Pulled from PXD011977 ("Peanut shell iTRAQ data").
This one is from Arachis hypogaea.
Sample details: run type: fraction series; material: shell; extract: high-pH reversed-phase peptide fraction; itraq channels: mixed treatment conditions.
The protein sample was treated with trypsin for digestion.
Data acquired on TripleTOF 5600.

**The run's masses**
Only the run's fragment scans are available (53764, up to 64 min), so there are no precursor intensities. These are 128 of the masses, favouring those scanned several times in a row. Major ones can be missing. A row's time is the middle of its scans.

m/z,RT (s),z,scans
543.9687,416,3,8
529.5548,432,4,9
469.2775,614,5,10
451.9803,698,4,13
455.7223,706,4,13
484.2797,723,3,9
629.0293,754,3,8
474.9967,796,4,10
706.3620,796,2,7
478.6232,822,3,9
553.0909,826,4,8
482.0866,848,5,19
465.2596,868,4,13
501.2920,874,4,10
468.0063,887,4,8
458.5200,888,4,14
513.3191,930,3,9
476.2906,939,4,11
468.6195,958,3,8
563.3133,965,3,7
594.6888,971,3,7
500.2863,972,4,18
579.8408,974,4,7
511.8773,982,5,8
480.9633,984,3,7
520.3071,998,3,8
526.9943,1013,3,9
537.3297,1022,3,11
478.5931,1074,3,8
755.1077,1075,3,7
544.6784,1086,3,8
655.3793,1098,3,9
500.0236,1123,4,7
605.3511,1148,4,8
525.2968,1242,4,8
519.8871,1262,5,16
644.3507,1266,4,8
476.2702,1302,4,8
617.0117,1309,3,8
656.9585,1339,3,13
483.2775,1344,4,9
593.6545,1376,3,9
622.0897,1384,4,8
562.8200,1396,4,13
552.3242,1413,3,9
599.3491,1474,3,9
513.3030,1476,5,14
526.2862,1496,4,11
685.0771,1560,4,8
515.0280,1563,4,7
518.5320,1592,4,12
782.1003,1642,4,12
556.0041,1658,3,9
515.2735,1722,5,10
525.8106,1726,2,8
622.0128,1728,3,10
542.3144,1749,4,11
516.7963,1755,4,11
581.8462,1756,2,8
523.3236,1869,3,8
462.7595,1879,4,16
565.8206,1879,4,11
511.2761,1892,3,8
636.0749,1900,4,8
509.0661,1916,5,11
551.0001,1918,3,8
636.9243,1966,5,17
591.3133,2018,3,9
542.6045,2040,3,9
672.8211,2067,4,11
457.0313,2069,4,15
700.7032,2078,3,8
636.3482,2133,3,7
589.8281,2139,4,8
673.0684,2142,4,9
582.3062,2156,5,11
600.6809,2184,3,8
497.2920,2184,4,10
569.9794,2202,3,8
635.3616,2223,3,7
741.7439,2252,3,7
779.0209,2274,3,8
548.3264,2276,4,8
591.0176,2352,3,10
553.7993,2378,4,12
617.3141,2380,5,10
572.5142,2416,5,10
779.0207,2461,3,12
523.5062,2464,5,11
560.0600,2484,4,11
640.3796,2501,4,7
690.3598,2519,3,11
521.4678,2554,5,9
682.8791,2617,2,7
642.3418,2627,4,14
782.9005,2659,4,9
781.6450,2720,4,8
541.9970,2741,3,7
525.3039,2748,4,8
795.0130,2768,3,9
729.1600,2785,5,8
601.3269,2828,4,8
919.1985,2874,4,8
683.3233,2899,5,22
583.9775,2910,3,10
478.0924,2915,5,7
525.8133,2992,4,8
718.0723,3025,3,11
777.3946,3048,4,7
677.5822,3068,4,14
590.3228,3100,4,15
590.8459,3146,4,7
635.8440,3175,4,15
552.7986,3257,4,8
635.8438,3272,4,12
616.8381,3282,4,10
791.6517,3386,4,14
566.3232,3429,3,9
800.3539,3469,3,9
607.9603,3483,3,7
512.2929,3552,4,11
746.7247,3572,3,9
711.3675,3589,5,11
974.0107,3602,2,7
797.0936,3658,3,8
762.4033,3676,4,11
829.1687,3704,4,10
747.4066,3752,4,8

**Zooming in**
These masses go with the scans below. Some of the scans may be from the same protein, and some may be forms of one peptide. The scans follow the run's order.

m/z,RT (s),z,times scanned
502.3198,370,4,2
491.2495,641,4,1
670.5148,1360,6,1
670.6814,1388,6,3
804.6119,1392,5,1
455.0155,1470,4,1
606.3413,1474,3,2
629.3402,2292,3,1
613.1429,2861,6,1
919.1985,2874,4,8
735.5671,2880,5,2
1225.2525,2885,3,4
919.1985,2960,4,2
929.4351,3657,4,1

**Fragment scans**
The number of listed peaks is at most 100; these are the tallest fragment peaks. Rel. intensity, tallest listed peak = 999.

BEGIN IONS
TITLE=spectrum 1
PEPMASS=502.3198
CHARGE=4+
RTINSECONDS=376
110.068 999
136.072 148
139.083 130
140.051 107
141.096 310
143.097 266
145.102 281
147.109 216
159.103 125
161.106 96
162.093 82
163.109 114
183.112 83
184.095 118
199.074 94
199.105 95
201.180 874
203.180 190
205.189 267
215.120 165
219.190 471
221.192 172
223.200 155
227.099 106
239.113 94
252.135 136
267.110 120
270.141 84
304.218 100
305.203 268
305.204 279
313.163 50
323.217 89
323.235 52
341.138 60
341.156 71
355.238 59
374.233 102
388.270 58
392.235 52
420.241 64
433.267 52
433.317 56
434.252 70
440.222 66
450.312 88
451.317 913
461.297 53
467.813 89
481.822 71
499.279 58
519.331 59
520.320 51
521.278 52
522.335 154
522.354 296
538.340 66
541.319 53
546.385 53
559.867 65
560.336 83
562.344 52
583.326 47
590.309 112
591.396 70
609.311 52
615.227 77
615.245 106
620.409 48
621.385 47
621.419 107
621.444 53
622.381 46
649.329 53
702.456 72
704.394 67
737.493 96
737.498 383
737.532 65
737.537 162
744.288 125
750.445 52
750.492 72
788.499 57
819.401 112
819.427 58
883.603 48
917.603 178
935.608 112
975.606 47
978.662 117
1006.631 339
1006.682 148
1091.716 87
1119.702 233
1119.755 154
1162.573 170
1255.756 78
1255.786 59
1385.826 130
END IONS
Ions assigned:
| m/z | ion |
|---|---|
| 451.317 | y1 |
| 522.354 | y2 |
| 621.419 | y3 |
| 737.498 | b1 |
| 935.608 | b3 |
| 1006.631 | b4 |
| 1119.755 | b5 |
| 1385.826 | b7 |
| 917.603 | b3-H2O |
| 252.135 | internal-PTA-H2O |
| 270.141 | internal-PTA |
| 649.329 | internal-PTAIHE |
| 110.068 | imm H |
Best hit: [iTRAQ8plex]-K[iTRAQ8plex]PTAIHEVAK[iTRAQ8plex] [secure, 99%]

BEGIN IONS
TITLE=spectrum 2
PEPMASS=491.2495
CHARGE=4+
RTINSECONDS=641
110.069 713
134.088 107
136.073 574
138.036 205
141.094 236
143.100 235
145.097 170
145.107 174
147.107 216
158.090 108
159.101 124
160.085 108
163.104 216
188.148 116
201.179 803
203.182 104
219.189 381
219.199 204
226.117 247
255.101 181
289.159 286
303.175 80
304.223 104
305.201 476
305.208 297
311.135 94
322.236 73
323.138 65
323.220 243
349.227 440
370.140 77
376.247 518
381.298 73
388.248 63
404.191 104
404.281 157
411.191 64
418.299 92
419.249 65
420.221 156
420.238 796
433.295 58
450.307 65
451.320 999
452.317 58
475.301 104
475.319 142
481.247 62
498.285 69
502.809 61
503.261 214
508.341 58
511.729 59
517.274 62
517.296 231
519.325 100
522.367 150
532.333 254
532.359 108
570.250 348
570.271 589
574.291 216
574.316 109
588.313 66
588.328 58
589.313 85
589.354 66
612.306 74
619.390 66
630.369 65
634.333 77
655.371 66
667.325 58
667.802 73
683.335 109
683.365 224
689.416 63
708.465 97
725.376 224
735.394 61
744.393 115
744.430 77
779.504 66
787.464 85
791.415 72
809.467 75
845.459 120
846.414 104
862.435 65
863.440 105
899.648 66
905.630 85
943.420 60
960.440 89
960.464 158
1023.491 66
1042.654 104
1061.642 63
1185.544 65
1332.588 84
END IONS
Ions assigned:
| m/z | ion |
|---|---|
| 517.274 | y4 |
| 588.313 | y5 |
| 725.376 | y6 |
| 862.435 | y7 |
| 511.729 | y8^2 |
| 1185.544 | y9 |
| 1332.588 | y10 |
| 420.238 | b1 |
| 517.296 | b2 |
| 630.369 | b3 |
| 158.090 | y1-NH3 |
| 110.069 | imm H |
Best hit: [iTRAQ8plex]-DPIFYC[Carbamidomethyl]HHANIDR [secure, 99%]

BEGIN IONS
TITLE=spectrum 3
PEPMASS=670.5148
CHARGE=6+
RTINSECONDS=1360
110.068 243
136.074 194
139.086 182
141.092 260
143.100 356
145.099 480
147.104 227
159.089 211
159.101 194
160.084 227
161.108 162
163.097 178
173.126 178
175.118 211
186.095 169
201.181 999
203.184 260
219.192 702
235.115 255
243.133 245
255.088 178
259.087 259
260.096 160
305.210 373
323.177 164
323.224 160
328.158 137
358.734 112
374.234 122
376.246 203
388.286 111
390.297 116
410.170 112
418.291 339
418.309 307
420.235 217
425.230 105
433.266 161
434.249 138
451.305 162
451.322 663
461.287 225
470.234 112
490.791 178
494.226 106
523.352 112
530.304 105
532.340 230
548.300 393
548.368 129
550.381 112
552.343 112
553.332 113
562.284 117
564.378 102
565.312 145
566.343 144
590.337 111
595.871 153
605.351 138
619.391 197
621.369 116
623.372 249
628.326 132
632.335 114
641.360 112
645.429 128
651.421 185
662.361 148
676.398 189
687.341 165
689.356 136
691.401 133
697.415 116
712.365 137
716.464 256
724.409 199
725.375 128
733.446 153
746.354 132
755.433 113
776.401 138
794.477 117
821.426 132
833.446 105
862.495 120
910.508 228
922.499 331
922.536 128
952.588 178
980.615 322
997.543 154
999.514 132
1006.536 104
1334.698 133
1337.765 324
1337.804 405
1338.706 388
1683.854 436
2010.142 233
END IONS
Ions assigned:
| m/z | ion |
|---|---|
| 451.322 | y1 |
| 566.343 | y2 |
| 623.372 | y3 |
| 724.409 | y4 |
| 910.508 | y5 |
| 997.543 | y6 |
| 1334.698 | y9 |
| 632.335 | y14^3 |
| 376.246 | b1 |
| 433.266 | b2 |
| 548.300 | b3 |
| 980.615 | b4 |
| 595.871 | b6^2 |
| 605.351 | y3-H2O |
| 305.210 | cleaved tag |
Best hit: [iTRAQ8plex]-AGDK[iTRAQ8plex]PLSGSGN[Deamidated]GSGSIELVPHNTVHSWTGDK[iTRAQ8plex] [uncertain, 40%]; [iTRAQ8plex]-AGDK[iTRAQ8plex]PLSGSGNGSGSIELVPHN[Deamidated]TVHSWTGDK[iTRAQ8plex] [uncertain, 40%]; [iTRAQ8plex]-AGDK[iTRAQ8plex]PLSGSGNGSGSIELVPHNTVHSWTGDK[iTRAQ8plex] at M+1 [outside chance, 10%]
A deamidated peptide is hard to tell from a heavier isotope of the unmodified one.

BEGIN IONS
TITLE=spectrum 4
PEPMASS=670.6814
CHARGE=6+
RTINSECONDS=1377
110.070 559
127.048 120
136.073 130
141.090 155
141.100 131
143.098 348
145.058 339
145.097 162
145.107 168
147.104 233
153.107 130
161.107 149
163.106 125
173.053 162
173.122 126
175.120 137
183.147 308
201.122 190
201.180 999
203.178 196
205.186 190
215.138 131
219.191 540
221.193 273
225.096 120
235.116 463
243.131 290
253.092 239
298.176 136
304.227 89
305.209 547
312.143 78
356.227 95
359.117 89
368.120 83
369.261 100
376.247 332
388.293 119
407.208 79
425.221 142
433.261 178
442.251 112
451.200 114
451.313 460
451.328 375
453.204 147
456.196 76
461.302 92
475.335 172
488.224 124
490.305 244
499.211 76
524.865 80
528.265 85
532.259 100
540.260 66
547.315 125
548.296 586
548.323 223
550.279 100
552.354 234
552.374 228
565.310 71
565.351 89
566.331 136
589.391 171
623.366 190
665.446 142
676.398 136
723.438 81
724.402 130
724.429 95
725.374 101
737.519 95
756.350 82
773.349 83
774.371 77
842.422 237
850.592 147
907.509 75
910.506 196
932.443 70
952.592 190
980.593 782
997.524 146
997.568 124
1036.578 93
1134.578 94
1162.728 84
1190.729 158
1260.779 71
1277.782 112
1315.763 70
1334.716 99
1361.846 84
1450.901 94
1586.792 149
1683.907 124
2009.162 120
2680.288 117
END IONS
Ions assigned:
| m/z | ion |
|---|---|
| 451.313 | y1 |
| 623.366 | y3 |
| 724.402 | y4 |
| 910.506 | y5 |
| 997.524 | y6 |
| 1134.578 | y7 |
| 1334.716 | y9 |
| 725.374 | y10^2 |
| 1586.792 | y11 |
| 842.422 | y12^2 |
| 376.247 | b1 |
| 548.296 | b3 |
| 980.593 | b4 |
| 1190.729 | b6 |
| 1277.782 | b7 |
| 298.176 | internal-PLS |
| 110.070 | imm H |
Best hit: [iTRAQ8plex]-AGDK[iTRAQ8plex]PLSGSGN[Deamidated]GSGSIELVPHN[Deamidated]TVHSWTGDK[iTRAQ8plex] [favoured, 65%]; [iTRAQ8plex]-AGDK[iTRAQ8plex]PLSGSGNGSGSIELVPHN[Deamidated]TVHSWTGDK[iTRAQ8plex] at M+1 [outside chance, 20%]
A deamidated peptide is hard to tell from a heavier isotope of the unmodified one.

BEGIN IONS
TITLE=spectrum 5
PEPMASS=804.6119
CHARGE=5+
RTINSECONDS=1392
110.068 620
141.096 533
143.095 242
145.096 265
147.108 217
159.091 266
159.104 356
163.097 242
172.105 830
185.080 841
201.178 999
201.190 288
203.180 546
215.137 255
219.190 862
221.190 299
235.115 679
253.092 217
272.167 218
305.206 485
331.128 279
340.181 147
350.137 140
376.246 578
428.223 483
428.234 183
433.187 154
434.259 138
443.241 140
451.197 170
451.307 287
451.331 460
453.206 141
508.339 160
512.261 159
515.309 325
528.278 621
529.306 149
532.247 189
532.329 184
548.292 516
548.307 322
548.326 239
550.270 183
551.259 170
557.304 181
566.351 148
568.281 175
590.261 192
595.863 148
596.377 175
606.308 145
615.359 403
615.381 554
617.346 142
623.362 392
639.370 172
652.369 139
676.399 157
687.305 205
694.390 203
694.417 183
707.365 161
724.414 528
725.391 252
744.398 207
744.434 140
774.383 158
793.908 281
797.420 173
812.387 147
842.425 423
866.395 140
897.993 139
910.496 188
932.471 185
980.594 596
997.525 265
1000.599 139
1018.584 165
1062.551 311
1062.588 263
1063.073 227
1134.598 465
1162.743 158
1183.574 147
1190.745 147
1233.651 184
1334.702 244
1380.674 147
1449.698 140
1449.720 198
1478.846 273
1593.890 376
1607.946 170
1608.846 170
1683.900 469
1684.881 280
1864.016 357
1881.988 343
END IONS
Ions assigned:
| m/z | ion |
|---|---|
| 566.351 | y2 |
| 623.362 | y3 |
| 724.414 | y4 |
| 910.496 | y5 |
| 997.525 | y6 |
| 1134.598 | y7 |
| 1233.651 | y8 |
| 1334.702 | y9 |
| 1449.720 | y10 |
| 793.908 | y11^2 |
| 842.425 | y12^2 |
| 376.246 | b1 |
| 548.292 | b3 |
| 980.594 | b4 |
| 1190.745 | b6 |
| 595.863 | b6^2 |
| 1478.846 | b10 |
| 1593.890 | b11 |
| 897.993 | b14^2 |
| 1881.988 | b15 |
| 1062.551 | b17^2 |
| 548.326 | y2-H2O |
| 932.471 | b15-H2O^2 |
| 1162.743 | a6 |
| 451.197 | internal-PHN[Deamidated]T |
| 159.091 | imm W |
Best hit: [iTRAQ8plex]-AGDK[iTRAQ8plex]PLSGSGN[Deamidated]GSGSIELVPHN[Deamidated]TVHSWTGDK[iTRAQ8plex] [probable, 85%]

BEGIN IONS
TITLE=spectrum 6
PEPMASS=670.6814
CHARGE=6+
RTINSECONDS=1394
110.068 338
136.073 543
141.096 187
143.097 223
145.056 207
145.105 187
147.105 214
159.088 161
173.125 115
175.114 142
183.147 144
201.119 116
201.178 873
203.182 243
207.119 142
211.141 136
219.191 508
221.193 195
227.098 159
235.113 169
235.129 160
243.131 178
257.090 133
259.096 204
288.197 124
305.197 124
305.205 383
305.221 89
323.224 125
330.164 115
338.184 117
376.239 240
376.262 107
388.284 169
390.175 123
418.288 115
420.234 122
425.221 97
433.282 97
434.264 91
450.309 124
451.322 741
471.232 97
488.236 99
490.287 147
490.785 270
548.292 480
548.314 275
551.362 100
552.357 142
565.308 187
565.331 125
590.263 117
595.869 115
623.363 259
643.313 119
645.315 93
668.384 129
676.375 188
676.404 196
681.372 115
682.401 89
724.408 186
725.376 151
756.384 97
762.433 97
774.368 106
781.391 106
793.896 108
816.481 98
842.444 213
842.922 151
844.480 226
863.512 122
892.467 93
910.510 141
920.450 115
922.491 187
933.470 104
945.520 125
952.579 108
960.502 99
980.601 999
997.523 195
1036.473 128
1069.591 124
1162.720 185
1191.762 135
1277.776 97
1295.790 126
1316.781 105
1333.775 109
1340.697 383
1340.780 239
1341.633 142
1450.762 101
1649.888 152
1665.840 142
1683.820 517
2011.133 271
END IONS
Same neutral mass as scan 5, in a different charge state and at about the same time. Recurring here: scan 5's b3, b4, b6^2, y3, y4, y5, y6 and y11^2.
Ions assigned:
| m/z | ion |
|---|---|
| 451.322 | y1 |
| 623.363 | y3 |
| 724.408 | y4 |
| 910.510 | y5 |
| 997.523 | y6 |
| 725.376 | y10^2 |
| 793.896 | y11^2 |
| 1683.820 | y12 |
| 548.292 | b3 |
| 980.601 | b4 |
| 595.869 | b6^2 |
| 1277.776 | b7 |
| 892.467 | y5-H2O |
| 1665.840 | y12-H2O |
| 1316.781 | b8-H2O |
| 330.164 | internal-SIE |
| 338.184 | internal-TVH |
| 110.068 | imm H |
Best hit: [iTRAQ8plex]-AGDK[iTRAQ8plex]PLSGSGN[Deamidated]GSGSIELVPHN[Deamidated]TVHSWTGDK[iTRAQ8plex] [uncertain, 50%]; [iTRAQ8plex]-AGDK[iTRAQ8plex]PLSGSGNGSGSIELVPHN[Deamidated]TVHSWTGDK[iTRAQ8plex] at M+1 [outside chance, 25%]
A deamidated peptide is hard to tell from a heavier isotope of the unmodified one.

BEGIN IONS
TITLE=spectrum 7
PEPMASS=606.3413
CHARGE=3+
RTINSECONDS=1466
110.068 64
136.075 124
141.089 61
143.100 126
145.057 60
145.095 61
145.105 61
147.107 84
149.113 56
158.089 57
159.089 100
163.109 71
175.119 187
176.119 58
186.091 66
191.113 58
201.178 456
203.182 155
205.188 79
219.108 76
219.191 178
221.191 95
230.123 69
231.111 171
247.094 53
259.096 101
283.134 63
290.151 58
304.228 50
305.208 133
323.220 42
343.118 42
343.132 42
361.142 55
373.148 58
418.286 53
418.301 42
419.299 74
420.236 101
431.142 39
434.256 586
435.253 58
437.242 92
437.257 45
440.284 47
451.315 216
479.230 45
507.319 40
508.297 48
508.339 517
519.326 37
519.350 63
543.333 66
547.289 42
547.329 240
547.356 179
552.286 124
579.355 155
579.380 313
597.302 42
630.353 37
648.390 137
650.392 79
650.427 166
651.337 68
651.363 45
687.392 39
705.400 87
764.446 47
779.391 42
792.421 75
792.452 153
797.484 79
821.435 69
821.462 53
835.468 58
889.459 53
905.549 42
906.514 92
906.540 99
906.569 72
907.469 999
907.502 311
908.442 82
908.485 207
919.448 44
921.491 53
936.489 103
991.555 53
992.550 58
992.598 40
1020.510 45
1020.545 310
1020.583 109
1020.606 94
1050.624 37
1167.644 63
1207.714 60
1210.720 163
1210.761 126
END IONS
Ions assigned:
| m/z | ion |
|---|---|
| 451.315 | y1 |
| 508.339 | y2 |
| 579.380 | y3 |
| 797.484 | y5 |
| 434.256 | b1 |
| 547.329 | b2 |
| 648.390 | b3 |
| 705.400 | b4 |
| 792.452 | b5 |
| 907.469 | b6 |
| 1020.545 | b7 |
| 687.392 | b4-H2O |
| 889.459 | b6-H2O |
| 519.350 | a2 |
| 764.446 | a5 |
| 290.151 | internal-FAA |
Best hit: [iTRAQ8plex]-EITGSDIFAAGK[iTRAQ8plex] [secure, 99%]

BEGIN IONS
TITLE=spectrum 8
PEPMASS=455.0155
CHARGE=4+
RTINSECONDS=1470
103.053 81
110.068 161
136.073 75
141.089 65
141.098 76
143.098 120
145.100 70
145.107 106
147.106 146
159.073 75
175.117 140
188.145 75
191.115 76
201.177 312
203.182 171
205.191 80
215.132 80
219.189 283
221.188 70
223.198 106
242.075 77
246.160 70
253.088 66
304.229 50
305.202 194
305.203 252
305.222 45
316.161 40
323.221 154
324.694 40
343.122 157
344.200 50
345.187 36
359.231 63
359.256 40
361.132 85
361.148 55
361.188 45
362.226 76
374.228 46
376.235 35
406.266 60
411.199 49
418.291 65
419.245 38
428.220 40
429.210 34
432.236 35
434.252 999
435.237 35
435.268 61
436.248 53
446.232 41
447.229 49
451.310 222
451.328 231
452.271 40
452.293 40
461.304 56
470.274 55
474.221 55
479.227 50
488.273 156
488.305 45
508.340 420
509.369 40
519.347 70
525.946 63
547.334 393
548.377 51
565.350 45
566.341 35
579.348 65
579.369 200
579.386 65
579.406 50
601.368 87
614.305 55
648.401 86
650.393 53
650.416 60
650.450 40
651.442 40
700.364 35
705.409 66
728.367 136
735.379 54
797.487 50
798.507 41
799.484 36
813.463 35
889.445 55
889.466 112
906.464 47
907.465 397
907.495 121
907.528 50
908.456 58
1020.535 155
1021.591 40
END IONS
Same neutral mass as scan 7, at another charge and at about the same time. Recurring here: that scan's b2, b4, b6, b7, y1, y2, y3 and y5.
Ions assigned:
| m/z | ion |
|---|---|
| 451.310 | y1 |
| 508.340 | y2 |
| 579.369 | y3 |
| 650.416 | y4 |
| 797.487 | y5 |
| 434.252 | b1 |
| 547.334 | b2 |
| 705.409 | b4 |
| 907.465 | b6 |
| 1020.535 | b7 |
| 246.160 | y2-NH3^2 |
| 889.466 | b6-H2O |
| 406.266 | a1 |
| 519.347 | a2 |
| 361.132 | internal-TGSD |
Best hit: [iTRAQ8plex]-EITGSDIFAAGK[iTRAQ8plex] [secure, 99%]

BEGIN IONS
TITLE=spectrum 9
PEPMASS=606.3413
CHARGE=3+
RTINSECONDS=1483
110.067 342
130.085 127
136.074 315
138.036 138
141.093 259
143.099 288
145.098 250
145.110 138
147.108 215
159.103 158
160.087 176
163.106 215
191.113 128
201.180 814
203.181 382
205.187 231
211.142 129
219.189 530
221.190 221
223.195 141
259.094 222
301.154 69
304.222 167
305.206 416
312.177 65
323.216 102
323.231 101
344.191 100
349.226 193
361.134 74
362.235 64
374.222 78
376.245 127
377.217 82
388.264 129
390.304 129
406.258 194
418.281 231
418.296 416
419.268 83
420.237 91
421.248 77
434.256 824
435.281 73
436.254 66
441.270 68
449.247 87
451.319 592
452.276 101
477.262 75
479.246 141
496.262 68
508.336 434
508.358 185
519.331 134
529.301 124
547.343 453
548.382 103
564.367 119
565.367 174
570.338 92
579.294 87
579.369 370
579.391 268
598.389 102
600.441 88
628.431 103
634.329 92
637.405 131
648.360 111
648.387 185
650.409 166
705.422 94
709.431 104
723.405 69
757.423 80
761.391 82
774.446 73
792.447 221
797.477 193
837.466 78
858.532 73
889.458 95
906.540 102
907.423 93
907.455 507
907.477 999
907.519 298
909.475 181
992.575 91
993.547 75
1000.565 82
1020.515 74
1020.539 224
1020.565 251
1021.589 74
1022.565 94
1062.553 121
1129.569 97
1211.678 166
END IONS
Same precursor as scan 7 and at about the same time. The peaks in common include scan 7's b3, b5, b6, b7, y1, y2, y3 and y5.
Ions assigned:
| m/z | ion |
|---|---|
| 451.319 | y1 |
| 508.336 | y2 |
| 579.369 | y3 |
| 650.409 | y4 |
| 797.477 | y5 |
| 434.256 | b1 |
| 547.343 | b2 |
| 648.387 | b3 |
| 705.422 | b4 |
| 792.447 | b5 |
| 907.477 | b6 |
| 1020.539 | b7 |
| 889.458 | b6-H2O |
| 406.258 | a1 |
| 361.134 | internal-TGSD |
Best hit: [iTRAQ8plex]-EITGSDIFAAGK[iTRAQ8plex] [secure, 99%]

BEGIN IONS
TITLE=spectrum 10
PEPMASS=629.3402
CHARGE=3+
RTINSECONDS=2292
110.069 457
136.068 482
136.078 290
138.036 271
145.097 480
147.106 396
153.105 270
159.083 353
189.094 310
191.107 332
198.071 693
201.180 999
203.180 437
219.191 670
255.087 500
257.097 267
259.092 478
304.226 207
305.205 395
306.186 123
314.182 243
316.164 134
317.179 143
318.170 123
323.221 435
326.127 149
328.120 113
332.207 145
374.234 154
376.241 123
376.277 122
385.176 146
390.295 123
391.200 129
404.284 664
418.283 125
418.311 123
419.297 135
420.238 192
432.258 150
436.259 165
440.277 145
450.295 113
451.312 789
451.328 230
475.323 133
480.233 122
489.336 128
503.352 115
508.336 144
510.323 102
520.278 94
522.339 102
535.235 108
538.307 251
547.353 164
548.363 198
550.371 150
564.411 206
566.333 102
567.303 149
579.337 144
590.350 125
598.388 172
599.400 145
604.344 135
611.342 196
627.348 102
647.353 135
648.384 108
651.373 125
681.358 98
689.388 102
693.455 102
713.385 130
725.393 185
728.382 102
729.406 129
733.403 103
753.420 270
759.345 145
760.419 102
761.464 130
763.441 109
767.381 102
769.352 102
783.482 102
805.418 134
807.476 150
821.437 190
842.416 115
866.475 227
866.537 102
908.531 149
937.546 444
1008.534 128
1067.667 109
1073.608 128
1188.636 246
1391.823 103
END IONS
Ions assigned: no ion series assigned
Best hit: no peptide assigned

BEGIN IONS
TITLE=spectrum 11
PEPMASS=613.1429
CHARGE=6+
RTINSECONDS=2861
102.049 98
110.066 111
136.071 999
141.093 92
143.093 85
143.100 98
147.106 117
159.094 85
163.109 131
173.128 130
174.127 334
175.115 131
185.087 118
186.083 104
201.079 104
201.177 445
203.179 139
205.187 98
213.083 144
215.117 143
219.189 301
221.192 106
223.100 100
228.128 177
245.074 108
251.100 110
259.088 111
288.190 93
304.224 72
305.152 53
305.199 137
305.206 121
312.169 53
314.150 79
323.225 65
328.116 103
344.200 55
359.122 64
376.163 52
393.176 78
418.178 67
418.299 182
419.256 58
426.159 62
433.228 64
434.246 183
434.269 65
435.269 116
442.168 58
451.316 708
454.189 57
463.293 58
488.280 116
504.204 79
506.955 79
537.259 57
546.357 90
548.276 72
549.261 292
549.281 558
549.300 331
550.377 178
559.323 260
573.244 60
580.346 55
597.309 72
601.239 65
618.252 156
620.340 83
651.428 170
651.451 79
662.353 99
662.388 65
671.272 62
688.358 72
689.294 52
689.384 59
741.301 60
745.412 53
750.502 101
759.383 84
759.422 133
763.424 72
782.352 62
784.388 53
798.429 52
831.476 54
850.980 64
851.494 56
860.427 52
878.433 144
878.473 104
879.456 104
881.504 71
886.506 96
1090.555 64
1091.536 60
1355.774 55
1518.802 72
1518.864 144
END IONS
Ions assigned:
| m/z | ion |
|---|---|
| 451.316 | y1 |
| 550.377 | y2 |
| 651.428 | y3 |
| 750.502 | y4 |
| 434.246 | b1 |
| 549.281 | b2 |
| 662.353 | b3 |
| 763.424 | b4 |
| 878.433 | b5 |
| 745.412 | b4-H2O |
| 860.427 | b5-H2O |
Best hit: [iTRAQ8plex]-EDITDPDYQNASYVFYDENLNLVTVK[iTRAQ8plex] [probable, 90%]

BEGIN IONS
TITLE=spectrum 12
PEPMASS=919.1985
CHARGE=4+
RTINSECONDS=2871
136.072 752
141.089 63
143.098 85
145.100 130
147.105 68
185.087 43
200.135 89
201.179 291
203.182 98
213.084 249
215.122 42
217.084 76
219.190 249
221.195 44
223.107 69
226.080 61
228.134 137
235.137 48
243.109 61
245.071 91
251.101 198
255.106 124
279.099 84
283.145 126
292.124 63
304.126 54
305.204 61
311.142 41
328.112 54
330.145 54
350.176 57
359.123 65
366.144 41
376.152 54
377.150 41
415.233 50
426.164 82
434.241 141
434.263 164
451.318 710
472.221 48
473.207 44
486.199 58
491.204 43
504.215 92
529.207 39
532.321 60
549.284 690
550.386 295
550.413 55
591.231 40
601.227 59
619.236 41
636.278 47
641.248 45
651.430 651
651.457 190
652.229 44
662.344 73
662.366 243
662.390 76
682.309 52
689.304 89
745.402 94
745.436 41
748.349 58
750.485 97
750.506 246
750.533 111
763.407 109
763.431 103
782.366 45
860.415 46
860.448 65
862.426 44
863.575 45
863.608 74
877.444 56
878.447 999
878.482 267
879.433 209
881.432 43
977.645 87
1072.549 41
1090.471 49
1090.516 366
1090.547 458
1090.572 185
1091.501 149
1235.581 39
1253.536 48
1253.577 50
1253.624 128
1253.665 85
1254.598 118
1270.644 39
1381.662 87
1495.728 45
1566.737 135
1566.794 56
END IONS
Same neutral mass as scan 11, at another charge and at about the same time. Recurring here: scan 11's b2, b3, b4, b5, y1, y2, y3 and y4.
Ions assigned:
| m/z | ion |
|---|---|
| 451.318 | y1 |
| 550.386 | y2 |
| 651.430 | y3 |
| 750.506 | y4 |
| 863.575 | y5 |
| 977.645 | y6 |
| 434.263 | b1 |
| 549.284 | b2 |
| 662.366 | b3 |
| 763.407 | b4 |
| 878.447 | b5 |
| 1090.516 | b7 |
| 1253.577 | b8 |
| 1381.662 | b9 |
| 1566.737 | b11 |
| 745.402 | b4-H2O |
| 860.415 | b5-H2O |
| 1235.581 | b8-H2O |
| 328.112 | internal-DPD |
| 359.123 | internal-DEN |
| 376.152 | internal-PDY |
| 426.164 | internal-FYD |
Best hit: [iTRAQ8plex]-EDITDPDYQNASYVFYDENLNLVTVK[iTRAQ8plex] [secure, 99%]

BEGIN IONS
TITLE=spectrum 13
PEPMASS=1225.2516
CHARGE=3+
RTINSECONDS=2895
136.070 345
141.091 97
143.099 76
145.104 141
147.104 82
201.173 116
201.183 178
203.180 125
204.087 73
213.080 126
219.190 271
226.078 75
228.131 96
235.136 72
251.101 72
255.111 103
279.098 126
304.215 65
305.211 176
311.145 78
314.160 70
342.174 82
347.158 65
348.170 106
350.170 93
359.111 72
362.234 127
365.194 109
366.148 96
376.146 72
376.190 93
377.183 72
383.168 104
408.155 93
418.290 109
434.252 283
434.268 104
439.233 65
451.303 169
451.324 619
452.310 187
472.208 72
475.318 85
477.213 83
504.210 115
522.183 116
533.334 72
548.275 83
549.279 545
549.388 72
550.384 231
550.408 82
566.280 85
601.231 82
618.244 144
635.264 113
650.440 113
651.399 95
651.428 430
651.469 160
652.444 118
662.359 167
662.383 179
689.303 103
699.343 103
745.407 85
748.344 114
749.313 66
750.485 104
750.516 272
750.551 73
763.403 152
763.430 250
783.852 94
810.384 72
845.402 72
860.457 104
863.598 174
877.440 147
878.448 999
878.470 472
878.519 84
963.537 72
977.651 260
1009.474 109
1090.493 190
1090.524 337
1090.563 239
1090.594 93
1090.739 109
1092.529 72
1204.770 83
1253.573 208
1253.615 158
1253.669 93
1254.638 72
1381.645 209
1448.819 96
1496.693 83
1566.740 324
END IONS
The same neutral mass as scan 12, in a different charge state and at about the same time. The peaks in common include that scan's b7, b8, b9, b11, y1, y2, y3 and y4.
Ions assigned:
| m/z | ion |
|---|---|
| 451.324 | y1 |
| 550.384 | y2 |
| 651.428 | y3 |
| 750.516 | y4 |
| 863.598 | y5 |
| 1204.770 | y8 |
| 1448.819 | y10 |
| 434.252 | b1 |
| 549.279 | b2 |
| 662.359 | b3 |
| 763.403 | b4 |
| 878.448 | b5 |
| 1090.524 | b7 |
| 1253.573 | b8 |
| 1381.645 | b9 |
| 1566.740 | b11 |
| 745.407 | b4-H2O |
| 342.174 | internal-NLN |
| 350.170 | internal-SYV |
| 504.210 | internal-PDYQ |
| 522.183 | internal-YDEN |
| 305.211 | cleaved tag |
Best hit: [iTRAQ8plex]-EDITDPDYQNASYVFYDENLNLVTVK[iTRAQ8plex] [secure, 99%]

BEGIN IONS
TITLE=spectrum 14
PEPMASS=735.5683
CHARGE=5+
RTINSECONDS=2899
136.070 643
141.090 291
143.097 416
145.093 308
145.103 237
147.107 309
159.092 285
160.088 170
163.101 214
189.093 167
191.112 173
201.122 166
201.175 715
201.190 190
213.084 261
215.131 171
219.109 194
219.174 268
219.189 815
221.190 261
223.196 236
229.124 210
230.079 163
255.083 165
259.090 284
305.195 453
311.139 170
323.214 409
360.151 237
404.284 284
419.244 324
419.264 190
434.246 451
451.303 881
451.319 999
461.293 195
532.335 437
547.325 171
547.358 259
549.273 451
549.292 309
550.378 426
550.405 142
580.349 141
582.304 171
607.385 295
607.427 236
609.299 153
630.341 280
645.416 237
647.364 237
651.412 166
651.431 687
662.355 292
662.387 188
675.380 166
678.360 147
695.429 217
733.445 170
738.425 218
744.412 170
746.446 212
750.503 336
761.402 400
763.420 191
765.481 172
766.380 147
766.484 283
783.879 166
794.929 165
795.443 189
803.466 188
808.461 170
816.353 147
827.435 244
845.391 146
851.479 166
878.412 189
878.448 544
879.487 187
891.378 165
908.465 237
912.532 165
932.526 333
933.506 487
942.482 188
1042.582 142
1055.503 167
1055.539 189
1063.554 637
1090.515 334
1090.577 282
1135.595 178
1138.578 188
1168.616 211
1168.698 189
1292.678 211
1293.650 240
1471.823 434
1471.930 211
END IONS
Same neutral mass as scan 11, in a different charge state. The peaks in common include scan 11's b2, b3, b4, b5, y1, y2, y3 and y4.
Ions assigned:
| m/z | ion |
|---|---|
| 451.319 | y1 |
| 550.378 | y2 |
| 651.431 | y3 |
| 750.503 | y4 |
| 1292.678 | y19^2 |
| 549.273 | b2 |
| 662.355 | b3 |
| 763.420 | b4 |
| 878.448 | b5 |
| 1090.515 | b7 |
| 1138.578 | y17-NH3^2 |
Best hit: [iTRAQ8plex]-EDITDPDYQNASYVFYDENLNLVTVK[iTRAQ8plex] [probable, 90%]

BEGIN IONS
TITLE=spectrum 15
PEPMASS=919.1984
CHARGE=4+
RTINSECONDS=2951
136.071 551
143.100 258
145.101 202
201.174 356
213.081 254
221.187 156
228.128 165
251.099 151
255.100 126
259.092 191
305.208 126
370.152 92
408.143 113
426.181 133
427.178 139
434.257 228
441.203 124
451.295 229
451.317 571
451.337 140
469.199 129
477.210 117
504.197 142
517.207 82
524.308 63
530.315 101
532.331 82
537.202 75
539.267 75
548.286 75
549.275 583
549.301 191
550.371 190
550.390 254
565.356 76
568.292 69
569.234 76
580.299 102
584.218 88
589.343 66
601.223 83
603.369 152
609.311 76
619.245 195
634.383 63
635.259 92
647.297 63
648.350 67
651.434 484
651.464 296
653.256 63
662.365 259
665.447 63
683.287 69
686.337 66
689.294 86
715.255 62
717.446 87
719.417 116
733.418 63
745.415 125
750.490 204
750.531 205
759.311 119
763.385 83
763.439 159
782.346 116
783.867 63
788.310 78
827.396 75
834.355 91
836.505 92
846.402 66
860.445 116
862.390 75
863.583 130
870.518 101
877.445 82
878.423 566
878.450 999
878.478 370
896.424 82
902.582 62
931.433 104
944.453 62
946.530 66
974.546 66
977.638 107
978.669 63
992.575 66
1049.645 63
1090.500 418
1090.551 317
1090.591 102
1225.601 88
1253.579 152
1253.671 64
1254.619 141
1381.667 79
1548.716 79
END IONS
The same precursor as scan 12. Shared peaks include scan 12's b8, b9, y1, y2, y3, y4, y5 and y6.
Ions assigned:
| m/z | ion |
|---|---|
| 451.317 | y1 |
| 550.390 | y2 |
| 651.434 | y3 |
| 750.490 | y4 |
| 863.583 | y5 |
| 977.638 | y6 |
| 434.257 | b1 |
| 549.275 | b2 |
| 662.365 | b3 |
| 878.450 | b5 |
| 1090.500 | b7 |
| 1253.579 | b8 |
| 1381.667 | b9 |
| 745.415 | b4-H2O |
| 860.445 | b5-H2O |
| 1548.716 | b11-H2O |
| 634.383 | a3 |
| 477.210 | internal-YQNA |
Best hit: [iTRAQ8plex]-EDITDPDYQNASYVFYDENLNLVTVK[iTRAQ8plex] [secure, 99%]

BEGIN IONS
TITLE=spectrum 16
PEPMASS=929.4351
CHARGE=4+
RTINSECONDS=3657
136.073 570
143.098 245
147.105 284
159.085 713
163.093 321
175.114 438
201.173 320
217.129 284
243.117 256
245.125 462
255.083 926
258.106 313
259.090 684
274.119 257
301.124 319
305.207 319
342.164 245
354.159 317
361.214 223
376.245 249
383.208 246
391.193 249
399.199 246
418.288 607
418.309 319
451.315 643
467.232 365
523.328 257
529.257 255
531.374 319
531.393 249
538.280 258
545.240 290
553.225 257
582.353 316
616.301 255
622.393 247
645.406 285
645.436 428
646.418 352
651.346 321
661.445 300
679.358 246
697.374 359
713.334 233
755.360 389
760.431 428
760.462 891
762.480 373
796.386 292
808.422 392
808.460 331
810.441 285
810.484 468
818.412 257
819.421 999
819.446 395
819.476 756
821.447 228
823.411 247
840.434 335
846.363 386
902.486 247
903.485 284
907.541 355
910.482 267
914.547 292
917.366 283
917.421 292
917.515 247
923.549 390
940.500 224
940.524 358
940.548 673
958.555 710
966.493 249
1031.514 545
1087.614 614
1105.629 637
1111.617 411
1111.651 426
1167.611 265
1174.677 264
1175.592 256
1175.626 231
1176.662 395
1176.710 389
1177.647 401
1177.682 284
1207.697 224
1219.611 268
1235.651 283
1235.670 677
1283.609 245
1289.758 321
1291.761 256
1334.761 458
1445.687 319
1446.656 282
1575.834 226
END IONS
Ions assigned:
| m/z | ion |
|---|---|
| 391.193 | y3 |
| 651.346 | y5 |
| 819.446 | y7 |
| 966.493 | y8 |
| 1283.609 | y11 |
| 531.374 | b2 |
| 645.436 | b3 |
| 760.462 | b4 |
| 958.555 | b6 |
| 1105.629 | b7 |
| 1176.662 | b8 |
| 1289.758 | b9 |
| 1445.687 | y13-CH4SO |
| 940.548 | b6-H2O |
| 1087.614 | b7-H2O |
Best hit: [iTRAQ8plex]-LINDPTFALPFWNWDAPEGMEM[Oxidation]PAIFTDR [favoured, 65%]; [iTRAQ8plex]-LINDPTFALPFWNWDAPEGM[Oxidation]EMPAIFTDR [outside chance, 25%]
The peaks do not settle the modification site.

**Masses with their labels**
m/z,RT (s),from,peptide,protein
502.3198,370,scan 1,[iTRAQ8plex]-K[iTRAQ8plex]PTAIHEVAK[iTRAQ8plex],DUF4057 domain-containing protein (A0A444X0X1)
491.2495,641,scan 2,[iTRAQ8plex]-DPIFYC[Carbamidomethyl]HHANIDR,Tyrosinase copper-binding domain-containing protein (A0A445DP80)
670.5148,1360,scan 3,[iTRAQ8plex]-AGDK[iTRAQ8plex]PLSGSGN[Deamidated]GSGSIELVPHNTVHSWTGDK[iTRAQ8plex] (uncertain),Tyrosinase copper-binding domain-containing protein (A0A445DP80)
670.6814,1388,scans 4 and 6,[iTRAQ8plex]-AGDK[iTRAQ8plex]PLSGSGN[Deamidated]GSGSIELVPHN[Deamidated]TVHSWTGDK[iTRAQ8plex] (uncertain),Tyrosinase copper-binding domain-containing protein (A0A445DP80)
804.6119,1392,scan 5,[iTRAQ8plex]-AGDK[iTRAQ8plex]PLSGSGN[Deamidated]GSGSIELVPHN[Deamidated]TVHSWTGDK[iTRAQ8plex],Tyrosinase copper-binding domain-containing protein (A0A445DP80)
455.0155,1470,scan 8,[iTRAQ8plex]-EITGSDIFAAGK[iTRAQ8plex],DUF4057 domain-containing protein (A0A444X0X1)
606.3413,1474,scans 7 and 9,[iTRAQ8plex]-EITGSDIFAAGK[iTRAQ8plex],DUF4057 domain-containing protein (A0A444X0X1)
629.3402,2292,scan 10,no label,-
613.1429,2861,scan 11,[iTRAQ8plex]-EDITDPDYQNASYVFYDENLNLVTVK[iTRAQ8plex],Tyrosinase copper-binding domain-containing protein (A0A445DP80)
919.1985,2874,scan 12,[iTRAQ8plex]-EDITDPDYQNASYVFYDENLNLVTVK[iTRAQ8plex],Tyrosinase copper-binding domain-containing protein (A0A445DP80)
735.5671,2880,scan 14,[iTRAQ8plex]-EDITDPDYQNASYVFYDENLNLVTVK[iTRAQ8plex],Tyrosinase copper-binding domain-containing protein (A0A445DP80)
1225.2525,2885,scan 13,[iTRAQ8plex]-EDITDPDYQNASYVFYDENLNLVTVK[iTRAQ8plex],Tyrosinase copper-binding domain-containing protein (A0A445DP80)
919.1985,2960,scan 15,[iTRAQ8plex]-EDITDPDYQNASYVFYDENLNLVTVK[iTRAQ8plex],Tyrosinase copper-binding domain-containing protein (A0A445DP80)
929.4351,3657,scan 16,[iTRAQ8plex]-LINDPTFALPFWNWDAPEGMEM[Oxidation]PAIFTDR (site uncertain),Tyrosinase copper-binding domain-containing protein (A0A445DP80)

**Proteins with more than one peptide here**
- Scans 1, 7, 8 and 9: 2 peptides of DUF4057 domain-containing protein (Ahy_B10g101980, A0A444X0X1). These scans cover residues 130-139 and 270-281 of its 304 residues.
- Scans 2, 3, 4, 5, 11, 12, 13, 14, 15 and 16: 4 peptides of Tyrosinase copper-binding domain-containing protein (Ahy_A03g010959, A0A445DP80). These scans cover residues 209-237, 300-330, 347-359 and 370-395 of its 573 residues. Scan 6 may belong here too.